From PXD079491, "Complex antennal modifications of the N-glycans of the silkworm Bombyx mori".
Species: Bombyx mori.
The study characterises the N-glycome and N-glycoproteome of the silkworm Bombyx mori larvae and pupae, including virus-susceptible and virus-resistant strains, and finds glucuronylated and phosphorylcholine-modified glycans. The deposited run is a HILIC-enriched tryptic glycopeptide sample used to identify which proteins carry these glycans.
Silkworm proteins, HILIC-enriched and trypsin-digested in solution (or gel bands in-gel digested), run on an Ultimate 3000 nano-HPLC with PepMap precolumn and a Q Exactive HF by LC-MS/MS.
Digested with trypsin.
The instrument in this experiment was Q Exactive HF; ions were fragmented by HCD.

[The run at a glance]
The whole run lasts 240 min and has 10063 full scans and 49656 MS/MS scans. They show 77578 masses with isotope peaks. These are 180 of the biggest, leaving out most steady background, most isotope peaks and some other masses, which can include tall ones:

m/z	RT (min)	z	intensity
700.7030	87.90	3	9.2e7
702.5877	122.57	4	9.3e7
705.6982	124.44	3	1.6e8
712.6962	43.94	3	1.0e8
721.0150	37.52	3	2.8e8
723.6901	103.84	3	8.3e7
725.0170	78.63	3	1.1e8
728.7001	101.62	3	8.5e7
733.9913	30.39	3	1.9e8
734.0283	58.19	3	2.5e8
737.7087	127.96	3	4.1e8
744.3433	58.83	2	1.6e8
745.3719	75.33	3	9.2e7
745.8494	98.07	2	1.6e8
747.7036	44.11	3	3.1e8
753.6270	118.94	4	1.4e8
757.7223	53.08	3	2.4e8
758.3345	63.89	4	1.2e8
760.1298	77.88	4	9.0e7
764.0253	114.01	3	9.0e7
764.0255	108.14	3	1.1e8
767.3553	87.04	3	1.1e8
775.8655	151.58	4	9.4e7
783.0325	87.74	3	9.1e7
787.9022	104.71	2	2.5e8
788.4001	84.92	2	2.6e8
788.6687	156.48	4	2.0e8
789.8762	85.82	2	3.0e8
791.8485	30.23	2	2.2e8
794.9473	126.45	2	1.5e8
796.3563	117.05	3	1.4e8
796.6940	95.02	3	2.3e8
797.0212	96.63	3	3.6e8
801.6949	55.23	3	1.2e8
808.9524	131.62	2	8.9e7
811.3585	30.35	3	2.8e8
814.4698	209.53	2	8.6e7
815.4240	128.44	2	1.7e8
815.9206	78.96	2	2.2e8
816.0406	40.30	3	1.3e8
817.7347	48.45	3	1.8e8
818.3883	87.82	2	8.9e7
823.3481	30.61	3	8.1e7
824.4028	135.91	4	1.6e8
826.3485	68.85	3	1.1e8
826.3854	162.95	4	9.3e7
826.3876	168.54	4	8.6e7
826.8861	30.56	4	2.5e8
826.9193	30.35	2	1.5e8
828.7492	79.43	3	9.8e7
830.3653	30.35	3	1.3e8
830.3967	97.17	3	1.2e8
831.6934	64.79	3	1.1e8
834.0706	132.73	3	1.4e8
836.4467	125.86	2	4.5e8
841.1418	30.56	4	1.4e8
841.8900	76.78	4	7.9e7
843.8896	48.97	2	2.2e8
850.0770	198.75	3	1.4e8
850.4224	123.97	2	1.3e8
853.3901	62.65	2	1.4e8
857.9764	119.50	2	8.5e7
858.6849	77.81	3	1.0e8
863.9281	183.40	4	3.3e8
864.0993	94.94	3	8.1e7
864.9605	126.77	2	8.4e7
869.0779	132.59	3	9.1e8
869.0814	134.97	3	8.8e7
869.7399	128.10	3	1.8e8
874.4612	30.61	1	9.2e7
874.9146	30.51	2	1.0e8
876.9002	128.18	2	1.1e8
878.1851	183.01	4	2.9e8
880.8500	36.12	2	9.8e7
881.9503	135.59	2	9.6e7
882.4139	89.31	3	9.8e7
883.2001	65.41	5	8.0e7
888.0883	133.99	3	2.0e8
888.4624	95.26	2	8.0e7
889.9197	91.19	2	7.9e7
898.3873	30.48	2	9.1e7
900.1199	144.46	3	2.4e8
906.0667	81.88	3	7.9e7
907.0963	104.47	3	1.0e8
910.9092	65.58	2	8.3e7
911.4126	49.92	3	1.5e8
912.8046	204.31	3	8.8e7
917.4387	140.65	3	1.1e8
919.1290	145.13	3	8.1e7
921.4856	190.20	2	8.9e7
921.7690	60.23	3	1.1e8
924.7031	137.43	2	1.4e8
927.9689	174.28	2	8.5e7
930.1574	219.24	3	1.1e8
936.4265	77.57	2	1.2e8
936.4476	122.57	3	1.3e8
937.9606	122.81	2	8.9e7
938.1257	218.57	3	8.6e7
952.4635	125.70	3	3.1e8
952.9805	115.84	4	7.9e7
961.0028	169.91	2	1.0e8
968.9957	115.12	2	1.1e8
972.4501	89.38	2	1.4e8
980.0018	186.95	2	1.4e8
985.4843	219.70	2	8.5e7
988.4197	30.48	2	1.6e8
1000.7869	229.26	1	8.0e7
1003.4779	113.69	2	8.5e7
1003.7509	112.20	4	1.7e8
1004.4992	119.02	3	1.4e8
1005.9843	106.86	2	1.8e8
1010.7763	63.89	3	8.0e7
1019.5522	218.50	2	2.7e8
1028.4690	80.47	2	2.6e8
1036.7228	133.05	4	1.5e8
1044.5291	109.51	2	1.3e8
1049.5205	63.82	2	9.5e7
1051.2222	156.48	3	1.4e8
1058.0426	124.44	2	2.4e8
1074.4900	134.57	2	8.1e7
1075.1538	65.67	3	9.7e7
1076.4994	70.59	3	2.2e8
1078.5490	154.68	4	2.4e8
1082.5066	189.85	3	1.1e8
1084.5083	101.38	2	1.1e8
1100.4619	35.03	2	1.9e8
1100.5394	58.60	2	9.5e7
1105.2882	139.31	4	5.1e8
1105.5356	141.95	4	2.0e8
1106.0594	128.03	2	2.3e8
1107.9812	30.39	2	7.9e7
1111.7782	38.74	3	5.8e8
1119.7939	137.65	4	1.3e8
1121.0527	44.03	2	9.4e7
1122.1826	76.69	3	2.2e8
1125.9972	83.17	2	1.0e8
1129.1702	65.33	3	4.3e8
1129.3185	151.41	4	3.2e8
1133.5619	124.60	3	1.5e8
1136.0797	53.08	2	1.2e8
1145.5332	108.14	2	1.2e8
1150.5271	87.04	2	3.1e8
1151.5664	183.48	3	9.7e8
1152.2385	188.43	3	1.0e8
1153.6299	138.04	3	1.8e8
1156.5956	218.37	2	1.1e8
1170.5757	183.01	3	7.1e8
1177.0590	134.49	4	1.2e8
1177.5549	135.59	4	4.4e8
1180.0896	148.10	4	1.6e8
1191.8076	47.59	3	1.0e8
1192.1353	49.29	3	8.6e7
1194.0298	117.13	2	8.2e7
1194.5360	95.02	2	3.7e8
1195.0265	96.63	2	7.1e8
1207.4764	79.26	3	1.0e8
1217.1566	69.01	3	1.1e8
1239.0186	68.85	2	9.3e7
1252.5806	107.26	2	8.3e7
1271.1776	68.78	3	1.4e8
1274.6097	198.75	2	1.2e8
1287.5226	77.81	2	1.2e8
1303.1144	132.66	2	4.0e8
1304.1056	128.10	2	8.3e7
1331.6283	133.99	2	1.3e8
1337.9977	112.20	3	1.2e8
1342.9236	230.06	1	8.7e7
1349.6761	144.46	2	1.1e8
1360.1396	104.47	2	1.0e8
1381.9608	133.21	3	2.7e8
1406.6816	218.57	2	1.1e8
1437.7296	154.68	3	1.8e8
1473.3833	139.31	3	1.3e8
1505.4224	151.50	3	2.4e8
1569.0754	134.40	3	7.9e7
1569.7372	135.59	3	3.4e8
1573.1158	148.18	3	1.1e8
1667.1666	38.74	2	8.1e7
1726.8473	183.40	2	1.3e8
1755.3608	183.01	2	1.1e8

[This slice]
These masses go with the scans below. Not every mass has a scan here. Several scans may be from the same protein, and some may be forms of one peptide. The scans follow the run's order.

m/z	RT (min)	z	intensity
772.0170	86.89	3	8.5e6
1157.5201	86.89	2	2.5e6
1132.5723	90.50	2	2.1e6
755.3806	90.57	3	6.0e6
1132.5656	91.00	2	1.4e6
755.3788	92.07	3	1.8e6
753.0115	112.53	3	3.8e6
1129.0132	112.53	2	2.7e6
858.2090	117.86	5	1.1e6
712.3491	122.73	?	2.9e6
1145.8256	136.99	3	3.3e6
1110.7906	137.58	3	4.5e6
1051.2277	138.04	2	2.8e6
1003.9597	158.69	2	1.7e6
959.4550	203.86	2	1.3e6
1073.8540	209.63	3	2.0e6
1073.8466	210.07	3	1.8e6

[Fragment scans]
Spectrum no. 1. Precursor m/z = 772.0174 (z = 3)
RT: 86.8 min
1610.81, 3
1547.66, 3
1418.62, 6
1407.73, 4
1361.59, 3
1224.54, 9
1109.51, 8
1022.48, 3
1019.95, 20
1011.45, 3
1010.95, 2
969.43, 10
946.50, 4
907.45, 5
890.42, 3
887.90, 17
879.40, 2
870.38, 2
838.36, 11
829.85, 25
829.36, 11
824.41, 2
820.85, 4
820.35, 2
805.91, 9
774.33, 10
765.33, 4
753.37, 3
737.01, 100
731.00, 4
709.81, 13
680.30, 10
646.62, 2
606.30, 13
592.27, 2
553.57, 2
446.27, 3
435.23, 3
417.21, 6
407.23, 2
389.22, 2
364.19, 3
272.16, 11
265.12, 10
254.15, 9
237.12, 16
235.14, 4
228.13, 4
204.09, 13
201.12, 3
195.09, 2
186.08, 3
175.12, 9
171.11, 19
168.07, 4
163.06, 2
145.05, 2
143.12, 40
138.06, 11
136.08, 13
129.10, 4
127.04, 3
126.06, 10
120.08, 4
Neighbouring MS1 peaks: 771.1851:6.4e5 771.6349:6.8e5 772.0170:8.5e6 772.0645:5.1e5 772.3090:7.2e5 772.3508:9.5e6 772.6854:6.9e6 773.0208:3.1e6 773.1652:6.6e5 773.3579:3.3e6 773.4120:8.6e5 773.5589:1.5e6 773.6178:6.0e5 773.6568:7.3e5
Matched peaks: none made
Leading candidate: none found

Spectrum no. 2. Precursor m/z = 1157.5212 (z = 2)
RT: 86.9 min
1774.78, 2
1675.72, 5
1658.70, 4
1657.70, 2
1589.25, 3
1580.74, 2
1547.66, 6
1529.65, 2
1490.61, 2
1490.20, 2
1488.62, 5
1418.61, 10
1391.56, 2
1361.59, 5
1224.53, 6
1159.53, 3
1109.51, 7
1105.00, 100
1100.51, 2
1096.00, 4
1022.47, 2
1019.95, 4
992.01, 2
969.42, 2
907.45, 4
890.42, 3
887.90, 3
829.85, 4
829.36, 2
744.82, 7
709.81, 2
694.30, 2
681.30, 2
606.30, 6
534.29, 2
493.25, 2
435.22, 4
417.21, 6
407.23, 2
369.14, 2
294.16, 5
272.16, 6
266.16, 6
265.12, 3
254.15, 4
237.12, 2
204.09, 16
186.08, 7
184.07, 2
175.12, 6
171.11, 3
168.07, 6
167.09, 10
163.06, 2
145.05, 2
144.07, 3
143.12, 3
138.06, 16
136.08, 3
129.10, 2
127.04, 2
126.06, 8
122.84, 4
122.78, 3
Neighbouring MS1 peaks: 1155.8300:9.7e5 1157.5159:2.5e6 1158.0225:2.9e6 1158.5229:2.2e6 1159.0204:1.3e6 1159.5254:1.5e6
Matched peaks: none made
Leading candidate: unidentified

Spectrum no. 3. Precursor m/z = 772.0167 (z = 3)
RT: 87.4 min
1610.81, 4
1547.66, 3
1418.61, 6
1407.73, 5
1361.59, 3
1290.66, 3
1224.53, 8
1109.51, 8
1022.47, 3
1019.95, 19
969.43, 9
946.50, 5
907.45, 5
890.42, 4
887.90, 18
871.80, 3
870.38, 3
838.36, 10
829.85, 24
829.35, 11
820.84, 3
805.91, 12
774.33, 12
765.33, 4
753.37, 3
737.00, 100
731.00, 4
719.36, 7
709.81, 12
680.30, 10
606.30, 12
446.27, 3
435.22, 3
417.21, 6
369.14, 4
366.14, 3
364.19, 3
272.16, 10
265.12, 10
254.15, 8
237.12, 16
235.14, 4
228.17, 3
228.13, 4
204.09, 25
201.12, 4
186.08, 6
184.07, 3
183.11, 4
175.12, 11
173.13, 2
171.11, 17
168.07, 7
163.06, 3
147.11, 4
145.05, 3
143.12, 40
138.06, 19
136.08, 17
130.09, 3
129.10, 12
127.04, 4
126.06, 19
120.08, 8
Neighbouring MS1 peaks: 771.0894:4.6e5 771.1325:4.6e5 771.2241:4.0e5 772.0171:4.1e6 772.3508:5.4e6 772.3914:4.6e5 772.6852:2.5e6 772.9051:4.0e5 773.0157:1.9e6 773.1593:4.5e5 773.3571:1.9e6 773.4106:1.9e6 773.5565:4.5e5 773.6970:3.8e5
Matched peaks: none made
Leading candidate: no reliable match

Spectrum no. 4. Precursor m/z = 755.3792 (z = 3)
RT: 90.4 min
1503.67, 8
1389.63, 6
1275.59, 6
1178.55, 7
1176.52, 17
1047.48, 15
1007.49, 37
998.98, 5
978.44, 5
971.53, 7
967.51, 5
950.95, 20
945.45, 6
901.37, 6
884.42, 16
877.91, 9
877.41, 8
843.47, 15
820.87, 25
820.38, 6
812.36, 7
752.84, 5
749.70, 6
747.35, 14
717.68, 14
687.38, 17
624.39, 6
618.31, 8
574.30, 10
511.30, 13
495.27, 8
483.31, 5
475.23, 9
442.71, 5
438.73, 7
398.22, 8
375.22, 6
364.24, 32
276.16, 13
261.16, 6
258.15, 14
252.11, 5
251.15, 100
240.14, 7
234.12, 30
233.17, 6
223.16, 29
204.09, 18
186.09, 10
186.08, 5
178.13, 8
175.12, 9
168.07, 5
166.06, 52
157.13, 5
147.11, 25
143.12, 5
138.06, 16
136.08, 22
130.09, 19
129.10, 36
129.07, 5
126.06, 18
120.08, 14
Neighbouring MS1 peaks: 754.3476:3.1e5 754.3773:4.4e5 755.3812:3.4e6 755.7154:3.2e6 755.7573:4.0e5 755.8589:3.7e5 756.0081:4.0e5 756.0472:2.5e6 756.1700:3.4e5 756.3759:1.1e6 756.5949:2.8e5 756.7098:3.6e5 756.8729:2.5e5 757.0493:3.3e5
Matched peaks:
y1	147.11
y2	276.16
y3	375.22
y5	618.31
y6	747.35
y7	884.42
y7++	442.71
y8	1047.48
y9	1176.52
y10	1275.59
y11	1389.63
y12	1503.67
y13++	820.87
y14++	877.41
y15++	950.95
y16++	1007.49
y17+++	717.68
b2	251.15
b3	364.24
b4	511.30
b5	624.39
b8++	495.27
b15++	945.45
y1-H2O	129.10
y1-NH3	130.09
y2-H2O	258.15
y13-NH3++	812.36
y16-NH3++	998.98
a2	223.16
a4	483.31
precursor-NH3+++	749.70
LF-CO internal	233.17
HN internal	252.11
LF internal	261.16
HLF internal	398.22
F immonium	120.08
Y immonium	136.08
y14++ M+1	877.91
Leading candidate: IHLFIHNNVEYHENEVEK
Probability correct: 99%
Protein: procollagen-lysine 5-dioxygenase (A0A8R2GBG6)

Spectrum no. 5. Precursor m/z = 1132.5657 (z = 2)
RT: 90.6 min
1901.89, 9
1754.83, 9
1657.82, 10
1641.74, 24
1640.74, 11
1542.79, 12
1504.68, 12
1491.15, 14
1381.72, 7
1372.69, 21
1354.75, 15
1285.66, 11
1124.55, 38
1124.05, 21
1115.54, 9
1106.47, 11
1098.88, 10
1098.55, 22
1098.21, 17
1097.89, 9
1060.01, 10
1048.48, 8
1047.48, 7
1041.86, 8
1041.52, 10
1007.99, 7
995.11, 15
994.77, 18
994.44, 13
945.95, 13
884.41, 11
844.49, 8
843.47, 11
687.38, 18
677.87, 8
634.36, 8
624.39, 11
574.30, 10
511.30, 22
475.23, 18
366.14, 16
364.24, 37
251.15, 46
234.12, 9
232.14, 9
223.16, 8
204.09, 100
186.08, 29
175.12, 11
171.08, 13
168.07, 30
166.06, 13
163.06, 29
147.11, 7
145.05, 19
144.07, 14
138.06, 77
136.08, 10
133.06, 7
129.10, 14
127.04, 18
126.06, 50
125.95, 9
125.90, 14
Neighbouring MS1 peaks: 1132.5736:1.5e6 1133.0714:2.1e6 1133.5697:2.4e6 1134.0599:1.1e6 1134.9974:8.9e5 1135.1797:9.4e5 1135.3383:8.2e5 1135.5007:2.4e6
The same neutral mass as scan 4, in a different charge state and at about the same time. Shared peaks include scan 4's b2, b3, b4, b5, y1, y7 and y8.
Matched peaks:
y1	147.11
y7	884.41
y8	1047.48
y13	1640.74
b2	251.15
b3	364.24
b4	511.30
b5	624.39
y1-H2O	129.10
a2	223.16
precursor-NH3++	1124.05
Y immonium	136.08
y8 M+1	1048.48
precursor-NH3++ M+1	1124.55
Leading candidate: IHLFIHNNVEYHENEVEK
Probability correct: 90%
Protein: procollagen-lysine 5-dioxygenase (A0A8R2GBG6)

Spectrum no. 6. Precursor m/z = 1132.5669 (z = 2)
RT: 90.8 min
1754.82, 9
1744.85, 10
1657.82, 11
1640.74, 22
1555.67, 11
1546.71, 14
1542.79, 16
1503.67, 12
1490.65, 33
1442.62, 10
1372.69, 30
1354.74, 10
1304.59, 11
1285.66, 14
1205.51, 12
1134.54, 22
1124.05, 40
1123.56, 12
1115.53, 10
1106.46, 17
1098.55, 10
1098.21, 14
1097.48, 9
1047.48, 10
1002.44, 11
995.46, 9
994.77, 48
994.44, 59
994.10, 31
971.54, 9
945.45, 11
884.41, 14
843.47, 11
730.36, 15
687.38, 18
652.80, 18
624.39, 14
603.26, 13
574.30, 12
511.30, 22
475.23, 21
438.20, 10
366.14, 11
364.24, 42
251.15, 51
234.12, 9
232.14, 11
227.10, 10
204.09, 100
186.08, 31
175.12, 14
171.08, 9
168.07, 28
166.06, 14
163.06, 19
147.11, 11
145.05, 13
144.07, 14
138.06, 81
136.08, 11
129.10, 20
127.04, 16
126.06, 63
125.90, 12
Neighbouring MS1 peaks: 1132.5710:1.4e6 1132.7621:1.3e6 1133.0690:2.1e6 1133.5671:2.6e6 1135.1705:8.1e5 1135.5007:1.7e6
Same precursor as scan 5 and at about the same time. The peaks in common include that scan's b2, b3, b4, b5, y1, y7, y8 and y13.
Matched peaks:
y1	147.11
y7	884.41
y8	1047.48
y12	1503.67
y13	1640.74
b2	251.15
b3	364.24
b4	511.30
b5	624.39
b15++	945.45
y1-H2O	129.10
precursor-H2O++	1123.56
precursor-NH3++	1124.05
Y immonium	136.08
Leading candidate: IHLFIHNNVEYHENEVEK
Probability correct: 99%
Protein: procollagen-lysine 5-dioxygenase (A0A8R2GBG6)

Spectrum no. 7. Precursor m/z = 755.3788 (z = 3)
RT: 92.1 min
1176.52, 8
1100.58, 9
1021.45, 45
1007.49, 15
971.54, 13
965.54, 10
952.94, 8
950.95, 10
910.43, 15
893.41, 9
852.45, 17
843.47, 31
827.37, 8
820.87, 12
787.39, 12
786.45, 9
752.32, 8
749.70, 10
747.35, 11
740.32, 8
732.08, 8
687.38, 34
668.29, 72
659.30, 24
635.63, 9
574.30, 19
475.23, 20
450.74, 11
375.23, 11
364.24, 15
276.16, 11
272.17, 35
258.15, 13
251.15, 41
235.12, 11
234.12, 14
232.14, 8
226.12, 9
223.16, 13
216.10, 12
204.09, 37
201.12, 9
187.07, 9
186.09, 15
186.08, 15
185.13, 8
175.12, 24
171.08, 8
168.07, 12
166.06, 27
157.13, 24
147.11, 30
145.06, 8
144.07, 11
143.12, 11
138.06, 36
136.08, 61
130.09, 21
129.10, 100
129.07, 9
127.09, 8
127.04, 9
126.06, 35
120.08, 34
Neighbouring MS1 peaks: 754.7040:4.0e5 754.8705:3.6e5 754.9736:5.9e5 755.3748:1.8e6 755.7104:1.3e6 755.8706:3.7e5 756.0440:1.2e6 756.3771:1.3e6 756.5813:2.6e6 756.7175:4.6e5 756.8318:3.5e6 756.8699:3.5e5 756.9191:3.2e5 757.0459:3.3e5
The same precursor as scan 4, but 2 min later. Recurring here: scan 4's y1, y2, y3, y6, y9, y13++, y15++ and y16++.
Matched peaks:
y1	147.11
y2	276.16
y3	375.23
y6	747.35
y9	1176.52
y13++	820.87
y15++	950.95
y16++	1007.49
b2	251.15
b3	364.24
y1-H2O	129.10
y1-NH3	130.09
y2-H2O	258.15
a2	223.16
precursor-NH3+++	749.70
F immonium	120.08
Y immonium	136.08
Leading candidate: IHLFIHNNVEYHENEVEK
Probability correct: 90%
Protein: procollagen-lysine 5-dioxygenase (A0A8R2GBG6)

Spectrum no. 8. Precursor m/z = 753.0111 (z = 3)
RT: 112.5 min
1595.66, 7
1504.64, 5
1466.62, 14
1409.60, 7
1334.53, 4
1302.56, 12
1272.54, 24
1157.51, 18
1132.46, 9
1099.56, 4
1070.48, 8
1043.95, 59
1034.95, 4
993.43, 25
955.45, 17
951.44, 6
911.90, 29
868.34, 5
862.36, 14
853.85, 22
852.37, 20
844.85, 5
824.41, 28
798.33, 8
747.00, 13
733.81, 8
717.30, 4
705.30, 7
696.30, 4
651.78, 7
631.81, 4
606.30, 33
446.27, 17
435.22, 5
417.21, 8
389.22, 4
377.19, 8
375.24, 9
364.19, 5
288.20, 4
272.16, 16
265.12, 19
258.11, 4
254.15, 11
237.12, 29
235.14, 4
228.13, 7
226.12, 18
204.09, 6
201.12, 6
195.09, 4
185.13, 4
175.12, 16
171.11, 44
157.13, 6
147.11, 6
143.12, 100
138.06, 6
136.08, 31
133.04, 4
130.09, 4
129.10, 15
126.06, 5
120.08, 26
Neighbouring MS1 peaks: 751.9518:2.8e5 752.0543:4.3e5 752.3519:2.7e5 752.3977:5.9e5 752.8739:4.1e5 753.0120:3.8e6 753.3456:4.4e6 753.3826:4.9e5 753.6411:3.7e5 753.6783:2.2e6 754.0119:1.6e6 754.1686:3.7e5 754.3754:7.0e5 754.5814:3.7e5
Matched peaks:
y1	175.12
y2	288.20
y3	375.24
y4	446.27
y5	606.30
y6++	377.19
y7	824.41
y8	955.45
y9	1070.48
y10	1157.51
y11	1272.54
y12	1409.60
y12++	705.30
y13	1466.62
y13++	733.81
y14	1595.66
y14++	798.33
y15++	862.36
y16++	911.90
y17++	993.43
y18++	1043.95
b2	171.11
b3	272.16
b4	435.22
b12	1302.56
b12++	651.78
b13++	717.30
b14	1504.64
y12-H2O++	696.30
y15-NH3++	853.85
y18-H2O++	1034.95
b3-H2O	254.15
b4-H2O	417.21
a2	143.12
precursor-H2O+++	747.00
GH internal	195.09
VT internal	201.12
VQ internal	228.13
TY-CO internal	237.12
QE internal	258.11
TY internal	265.12
VTY internal	364.19
F immonium	120.08
C(cam) immonium	133.04
Y immonium	136.08
Leading candidate: AVTYVQEGHDSDMAFC(+57.02)ASLR
Probability correct: 99%
Protein: procollagen-lysine 5-dioxygenase (A0A8R2GBG6)

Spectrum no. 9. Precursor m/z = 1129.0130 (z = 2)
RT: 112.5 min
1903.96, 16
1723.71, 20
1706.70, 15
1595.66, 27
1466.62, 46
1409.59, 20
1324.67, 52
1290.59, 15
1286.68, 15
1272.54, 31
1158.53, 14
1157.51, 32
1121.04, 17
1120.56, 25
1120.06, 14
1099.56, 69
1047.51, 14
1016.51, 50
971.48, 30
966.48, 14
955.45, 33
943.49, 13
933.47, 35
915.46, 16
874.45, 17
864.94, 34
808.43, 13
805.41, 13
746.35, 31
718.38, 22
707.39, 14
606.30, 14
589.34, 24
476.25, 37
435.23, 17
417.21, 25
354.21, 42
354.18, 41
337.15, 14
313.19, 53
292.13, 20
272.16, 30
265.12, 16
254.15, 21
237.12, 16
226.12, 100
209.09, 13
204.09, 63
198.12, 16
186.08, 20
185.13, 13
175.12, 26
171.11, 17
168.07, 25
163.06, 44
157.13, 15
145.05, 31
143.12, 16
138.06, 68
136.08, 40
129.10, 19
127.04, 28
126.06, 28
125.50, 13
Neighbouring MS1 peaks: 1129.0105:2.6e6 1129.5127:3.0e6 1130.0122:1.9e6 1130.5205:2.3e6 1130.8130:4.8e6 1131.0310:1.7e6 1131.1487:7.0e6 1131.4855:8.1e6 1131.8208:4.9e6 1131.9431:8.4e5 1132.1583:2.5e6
Same neutral mass as scan 8, at another charge and at about the same time. Recurring here: scan 8's y1, y5, y8, y10, y11, y12, y13 and y14.
Matched peaks:
y1	175.12
y5	606.30
y8	955.45
y10	1157.51
y11	1272.54
y12	1409.59
y13	1466.62
y14	1595.66
y15	1723.71
b2	171.11
b3	272.16
b4	435.23
y15-NH3	1706.70
b3-H2O	254.15
b4-H2O	417.21
a2	143.12
Y immonium	136.08
Leading candidate: AVTYVQEGHDSDMAFC(+57.02)ASLR
Probability correct: 99%
Protein: procollagen-lysine 5-dioxygenase (A0A8R2GBG6)

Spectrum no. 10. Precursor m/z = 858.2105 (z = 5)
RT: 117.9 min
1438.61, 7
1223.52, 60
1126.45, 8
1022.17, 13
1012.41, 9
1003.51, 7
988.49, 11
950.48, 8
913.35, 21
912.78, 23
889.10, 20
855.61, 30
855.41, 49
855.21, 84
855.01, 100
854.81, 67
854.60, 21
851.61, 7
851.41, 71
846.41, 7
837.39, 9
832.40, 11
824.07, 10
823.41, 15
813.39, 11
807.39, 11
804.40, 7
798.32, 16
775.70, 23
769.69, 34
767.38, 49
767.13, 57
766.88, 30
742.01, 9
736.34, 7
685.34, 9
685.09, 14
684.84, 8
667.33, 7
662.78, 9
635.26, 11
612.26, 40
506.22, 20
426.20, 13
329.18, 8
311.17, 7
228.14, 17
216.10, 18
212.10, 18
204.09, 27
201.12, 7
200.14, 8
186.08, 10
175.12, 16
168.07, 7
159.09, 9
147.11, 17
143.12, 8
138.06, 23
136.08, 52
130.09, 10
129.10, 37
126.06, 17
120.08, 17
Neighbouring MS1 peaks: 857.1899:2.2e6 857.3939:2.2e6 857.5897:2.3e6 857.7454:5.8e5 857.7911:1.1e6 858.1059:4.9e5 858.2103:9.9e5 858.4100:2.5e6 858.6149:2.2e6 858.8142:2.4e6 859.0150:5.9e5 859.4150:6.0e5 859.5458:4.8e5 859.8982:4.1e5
Matched peaks:
y1	175.12
y5	506.22
y6	635.26
y7	798.32
y8	913.35
y9	1012.41
y10	1126.45
y11	1223.52
y11++	612.26
y12++	662.78
y13	1438.61
b12++	767.38
b18+++	742.01
b19+++	775.70
b20+++	813.39
b21+++	851.41
b22+++	889.10
b23+++	912.78
b24+++	950.48
b25+++	988.49
b26+++	1022.17
precursor-H2O^5	854.60
precursor-NH3^5	854.81
IN-CO internal	200.14
SL internal	201.12
PN internal	212.10
NT internal	216.10
IN internal	228.14
PNV internal	311.17
TIN internal	329.18
PNVD internal	426.20
Y immonium	136.08
precursor-NH3^5 M+1	855.01
precursor-NH3^5 M+2	855.21
precursor-NH3^5 M+3	855.41
Leading candidate: (+57.02)-YRPDEQPSLRPHHDSSTYTINLALNTPNVDYEGGGC(+57.02)R
Probability correct: 30%
Next best: YRPDEQPSLRPH(+57.02)HDSSTYTINLALNTPNVDYEGGGC(+57.02)R (5%)
Same sequence; the site is what is uncertain.
Protein: procollagen-lysine 5-dioxygenase (A0A8R2GBG6), if the peptide is right

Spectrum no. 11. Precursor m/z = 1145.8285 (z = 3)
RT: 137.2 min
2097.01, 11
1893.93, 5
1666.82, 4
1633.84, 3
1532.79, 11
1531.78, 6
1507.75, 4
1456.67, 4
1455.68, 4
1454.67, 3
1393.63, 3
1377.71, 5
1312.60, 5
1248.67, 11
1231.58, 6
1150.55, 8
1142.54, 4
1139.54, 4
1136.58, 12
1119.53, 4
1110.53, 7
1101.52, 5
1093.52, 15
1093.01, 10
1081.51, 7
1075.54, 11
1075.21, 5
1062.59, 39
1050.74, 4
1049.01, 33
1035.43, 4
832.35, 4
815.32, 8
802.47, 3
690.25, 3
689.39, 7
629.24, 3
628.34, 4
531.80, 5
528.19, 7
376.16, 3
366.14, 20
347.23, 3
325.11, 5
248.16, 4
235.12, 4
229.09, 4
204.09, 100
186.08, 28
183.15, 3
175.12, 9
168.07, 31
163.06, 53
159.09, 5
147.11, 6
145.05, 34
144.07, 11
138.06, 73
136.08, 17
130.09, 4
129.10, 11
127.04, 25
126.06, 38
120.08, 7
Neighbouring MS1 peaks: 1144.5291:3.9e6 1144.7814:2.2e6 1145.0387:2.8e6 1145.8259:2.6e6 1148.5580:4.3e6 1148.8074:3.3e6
Matched peaks:
y1	147.11
y2	248.16
y3	347.23
y6	689.39
y7	802.47
y9	1062.59
y9++	531.80
y10	1248.67
y11	1377.71
b7	832.35
y1-H2O	129.10
y1-NH3	130.09
b6-NH3	629.24
b7-NH3	815.32
HexNAc fragment oxonium	138.06
HexNAc fragment oxonium	144.07
HexNAc-2H2O oxonium	168.07
HexNAc-H2O oxonium	186.08
HexNAc oxonium	204.09
HexHexNAc oxonium	366.14
Hex2HexNAc oxonium	528.19
Y1++	1049.01
Y2++	1150.55
Y3++	1231.58
Y4++	1312.60
Y5++	1393.63
Y0	1893.93
Y1	2097.01
Y immonium	136.08
W immonium	159.09
Leading candidate: AN(+1540.53)TTEEWPYIENVVTK as its M+1 isotope
Probability correct: 90%
Protein: procollagen-lysine 5-dioxygenase (A0A8R2GBG6)

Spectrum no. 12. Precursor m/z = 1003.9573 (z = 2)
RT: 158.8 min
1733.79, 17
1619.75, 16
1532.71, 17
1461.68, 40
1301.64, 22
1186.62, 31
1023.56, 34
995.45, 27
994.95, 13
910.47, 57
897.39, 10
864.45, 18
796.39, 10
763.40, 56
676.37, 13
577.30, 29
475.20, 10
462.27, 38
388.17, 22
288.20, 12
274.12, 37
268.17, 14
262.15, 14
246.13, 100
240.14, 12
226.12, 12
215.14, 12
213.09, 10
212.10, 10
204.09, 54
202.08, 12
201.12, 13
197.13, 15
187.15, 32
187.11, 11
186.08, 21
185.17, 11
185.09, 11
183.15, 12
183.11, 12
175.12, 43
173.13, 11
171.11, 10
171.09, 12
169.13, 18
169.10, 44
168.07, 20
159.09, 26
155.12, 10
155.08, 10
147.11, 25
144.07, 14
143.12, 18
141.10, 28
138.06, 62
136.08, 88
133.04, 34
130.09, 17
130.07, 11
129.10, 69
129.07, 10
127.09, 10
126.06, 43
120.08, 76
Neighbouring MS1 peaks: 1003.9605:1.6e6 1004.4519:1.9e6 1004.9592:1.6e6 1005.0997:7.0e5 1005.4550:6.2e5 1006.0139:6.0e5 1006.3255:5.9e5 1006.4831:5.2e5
Matched peaks:
y1	175.12
y2	262.15
y4	462.27
y5	577.30
y6	676.37
y7	763.40
y8	910.47
y9	1023.56
y10	1186.62
y11	1301.64
y12	1461.68
y13	1532.71
y14	1619.75
y15	1733.79
b2	274.12
b3	388.17
b4	475.20
a1	133.04
a2	246.13
precursor-H2O++	994.95
precursor-NH3++	995.45
SV-H2O internal	169.10
SL-CO internal	173.13
SL-H2O internal	183.11
SV internal	187.11
SL internal	201.12
NS internal	202.08
F immonium	120.08
Y immonium	136.08
Leading candidate: C(+57.02)INSAC(+57.02)DYLFSVDSLSR
Probability correct: 99%
Protein: procollagen-lysine 5-dioxygenase (A0A8R2GBG6)

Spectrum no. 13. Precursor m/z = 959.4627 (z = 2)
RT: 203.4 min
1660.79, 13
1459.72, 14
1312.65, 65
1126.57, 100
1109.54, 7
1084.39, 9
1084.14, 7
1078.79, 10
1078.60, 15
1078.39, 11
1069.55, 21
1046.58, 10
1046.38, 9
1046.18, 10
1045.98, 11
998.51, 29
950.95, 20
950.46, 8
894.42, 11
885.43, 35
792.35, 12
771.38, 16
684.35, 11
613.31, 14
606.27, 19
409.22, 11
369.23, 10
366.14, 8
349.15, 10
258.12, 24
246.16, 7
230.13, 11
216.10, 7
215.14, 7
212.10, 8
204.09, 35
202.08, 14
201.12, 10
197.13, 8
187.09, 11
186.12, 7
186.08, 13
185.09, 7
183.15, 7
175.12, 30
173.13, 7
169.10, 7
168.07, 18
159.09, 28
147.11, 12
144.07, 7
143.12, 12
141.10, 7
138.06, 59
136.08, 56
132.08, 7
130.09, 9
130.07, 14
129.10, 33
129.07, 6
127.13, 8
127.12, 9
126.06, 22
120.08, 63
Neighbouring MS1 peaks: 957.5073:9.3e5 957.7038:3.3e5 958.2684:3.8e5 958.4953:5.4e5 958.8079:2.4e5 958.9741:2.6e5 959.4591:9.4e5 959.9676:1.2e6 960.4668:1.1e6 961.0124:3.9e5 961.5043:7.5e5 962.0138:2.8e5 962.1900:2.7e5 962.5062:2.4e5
Matched peaks:
y1	175.12
y2	246.16
y3	409.22
y5	613.31
y6	684.35
y7	771.38
y8	885.43
y9	998.51
y10	1069.55
y11	1126.57
y12	1312.65
y13	1459.72
y15	1660.79
b2	258.12
b5	606.27
b6	792.35
y11-NH3	1109.54
a2	230.13
precursor-H2O++	950.46
precursor-NH3++	950.95
GA internal	129.07
SN internal	202.08
SAG internal	216.10
SNF internal	349.15
F immonium	120.08
Y immonium	136.08
W immonium	159.09
Leading candidate: AWSNFWGALNSAGFYAR
Probability correct: 99%
Protein: procollagen-lysine 5-dioxygenase (A0A8R2GBG6)

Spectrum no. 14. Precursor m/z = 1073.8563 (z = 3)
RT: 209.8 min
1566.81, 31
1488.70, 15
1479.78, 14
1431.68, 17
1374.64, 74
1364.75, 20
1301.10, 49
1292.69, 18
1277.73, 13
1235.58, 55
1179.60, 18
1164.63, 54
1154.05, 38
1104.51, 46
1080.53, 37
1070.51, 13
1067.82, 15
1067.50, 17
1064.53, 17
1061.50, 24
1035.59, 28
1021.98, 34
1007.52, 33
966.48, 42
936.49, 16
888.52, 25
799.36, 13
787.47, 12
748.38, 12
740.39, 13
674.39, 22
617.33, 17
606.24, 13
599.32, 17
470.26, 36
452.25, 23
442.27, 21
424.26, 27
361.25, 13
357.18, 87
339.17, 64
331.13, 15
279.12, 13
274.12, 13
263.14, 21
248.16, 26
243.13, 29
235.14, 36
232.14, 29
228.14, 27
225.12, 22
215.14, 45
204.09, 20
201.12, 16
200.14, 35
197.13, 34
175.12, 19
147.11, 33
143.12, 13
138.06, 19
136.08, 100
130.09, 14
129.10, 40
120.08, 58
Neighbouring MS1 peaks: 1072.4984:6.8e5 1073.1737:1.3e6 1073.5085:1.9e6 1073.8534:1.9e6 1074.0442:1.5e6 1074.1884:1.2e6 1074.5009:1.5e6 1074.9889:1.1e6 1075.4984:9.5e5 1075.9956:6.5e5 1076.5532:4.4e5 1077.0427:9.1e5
Matched peaks:
y1	147.11
y2	248.16
y3	361.25
y6	740.39
y8	966.48
y9	1080.53
y10	1179.60
y11	1292.69
y19++	1104.51
y20++	1154.05
y21++	1235.58
y22++	1301.10
y23++	1374.64
b2	243.13
b3	357.18
b4	470.26
b5	617.33
b6	748.38
y1-H2O	129.10
y1-NH3	130.09
b2-H2O	225.12
b3-H2O	339.17
b4-H2O	452.25
b5-H2O	599.32
a2	215.14
a4	442.27
precursor-NH3+++	1067.50
LN-CO internal	200.14
LN internal	228.14
YV-CO internal	235.14
YV internal	263.14
FM internal	279.12
SNE internal	331.13
LVNP internal	424.26
PETYD internal	606.24
F immonium	120.08
Y immonium	136.08
Leading candidate: ELNIFMYVSNEEDFGHLVNPETYDITK as its M+2 isotope
Probability correct: 99%
Protein: procollagen-lysine 5-dioxygenase (A0A8R2GBG6)

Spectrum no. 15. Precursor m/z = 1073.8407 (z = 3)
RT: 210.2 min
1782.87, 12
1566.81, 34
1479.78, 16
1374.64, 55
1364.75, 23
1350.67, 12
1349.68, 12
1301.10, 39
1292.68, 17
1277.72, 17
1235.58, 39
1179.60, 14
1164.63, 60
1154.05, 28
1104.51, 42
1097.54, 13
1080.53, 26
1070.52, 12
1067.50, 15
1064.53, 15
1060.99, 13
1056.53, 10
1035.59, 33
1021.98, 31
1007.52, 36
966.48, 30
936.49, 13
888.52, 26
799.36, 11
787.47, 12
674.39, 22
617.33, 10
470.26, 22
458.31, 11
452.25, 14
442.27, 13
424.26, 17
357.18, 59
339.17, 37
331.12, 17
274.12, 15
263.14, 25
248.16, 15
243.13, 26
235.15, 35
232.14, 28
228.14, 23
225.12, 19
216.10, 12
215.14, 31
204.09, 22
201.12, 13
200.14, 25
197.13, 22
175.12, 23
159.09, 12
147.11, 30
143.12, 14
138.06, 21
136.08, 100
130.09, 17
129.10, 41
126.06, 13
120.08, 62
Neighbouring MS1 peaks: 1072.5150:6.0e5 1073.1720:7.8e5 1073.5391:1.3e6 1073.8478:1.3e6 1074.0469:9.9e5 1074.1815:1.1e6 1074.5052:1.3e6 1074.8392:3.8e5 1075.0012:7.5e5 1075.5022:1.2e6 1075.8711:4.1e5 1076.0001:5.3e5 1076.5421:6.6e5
Matched peaks:
y1	147.11
y2	248.16
y8	966.48
y9	1080.53
y10	1179.60
y11	1292.68
y18++	1060.99
y19++	1104.51
y20++	1154.05
y21++	1235.58
y22++	1301.10
y23++	1374.64
b2	243.13
b3	357.18
b4	470.26
b5	617.33
b9	1097.54
y1-H2O	129.10
y1-NH3	130.09
b2-H2O	225.12
b3-H2O	339.17
b4-H2O	452.25
a2	215.14
a4	442.27
precursor-NH3+++	1067.50
LN-CO internal	200.14
LN internal	228.14
YV-CO internal	235.15
YV internal	263.14
SNE internal	331.12
LVNP internal	424.26
F immonium	120.08
Y immonium	136.08
Leading candidate: ELNIFMYVSNEEDFGHLVNPETYDITK as its M+2 isotope
Probability correct: 99%
Protein: procollagen-lysine 5-dioxygenase (A0A8R2GBG6)

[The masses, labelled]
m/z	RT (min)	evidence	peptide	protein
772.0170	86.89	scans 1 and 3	unknown	-
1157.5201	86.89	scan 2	unknown	-
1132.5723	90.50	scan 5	IHLFIHNNVEYHENEVEK	procollagen-lysine 5-dioxygenase (A0A8R2GBG6)
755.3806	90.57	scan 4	IHLFIHNNVEYHENEVEK	procollagen-lysine 5-dioxygenase (A0A8R2GBG6)
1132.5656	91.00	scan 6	IHLFIHNNVEYHENEVEK	procollagen-lysine 5-dioxygenase (A0A8R2GBG6)
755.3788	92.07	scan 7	IHLFIHNNVEYHENEVEK	procollagen-lysine 5-dioxygenase (A0A8R2GBG6)
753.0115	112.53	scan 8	AVTYVQEGHDSDMAFC(+57.02)ASLR	procollagen-lysine 5-dioxygenase (A0A8R2GBG6)
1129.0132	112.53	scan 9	AVTYVQEGHDSDMAFC(+57.02)ASLR	procollagen-lysine 5-dioxygenase (A0A8R2GBG6)
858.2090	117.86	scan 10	(+57.02)-YRPDEQPSLRPHHDSSTYTINLALNTPNVDYEGGGC(+57.02)R (only a guess)	procollagen-lysine 5-dioxygenase (A0A8R2GBG6), if the peptide is right
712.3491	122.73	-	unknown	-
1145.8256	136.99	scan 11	AN(+1540.53)TTEEWPYIENVVTK as its M+1 isotope	procollagen-lysine 5-dioxygenase (A0A8R2GBG6)
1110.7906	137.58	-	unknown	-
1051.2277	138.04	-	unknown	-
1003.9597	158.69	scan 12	C(+57.02)INSAC(+57.02)DYLFSVDSLSR	procollagen-lysine 5-dioxygenase (A0A8R2GBG6)
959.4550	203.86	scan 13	AWSNFWGALNSAGFYAR	procollagen-lysine 5-dioxygenase (A0A8R2GBG6)
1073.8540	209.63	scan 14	ELNIFMYVSNEEDFGHLVNPETYDITK as its M+2 isotope	procollagen-lysine 5-dioxygenase (A0A8R2GBG6)
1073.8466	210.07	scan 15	ELNIFMYVSNEEDFGHLVNPETYDITK as its M+2 isotope	procollagen-lysine 5-dioxygenase (A0A8R2GBG6)

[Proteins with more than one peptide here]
- Scans 4, 5, 6, 7, 8, 9, 11, 12, 13, 14 and 15: 6 peptides of procollagen-lysine 5-dioxygenase (A0A8R2GBG6). These scans cover residues 250-265, 346-363, 397-413, 440-456 and 495-541 of its 755 residues. Scan 10 may belong here too.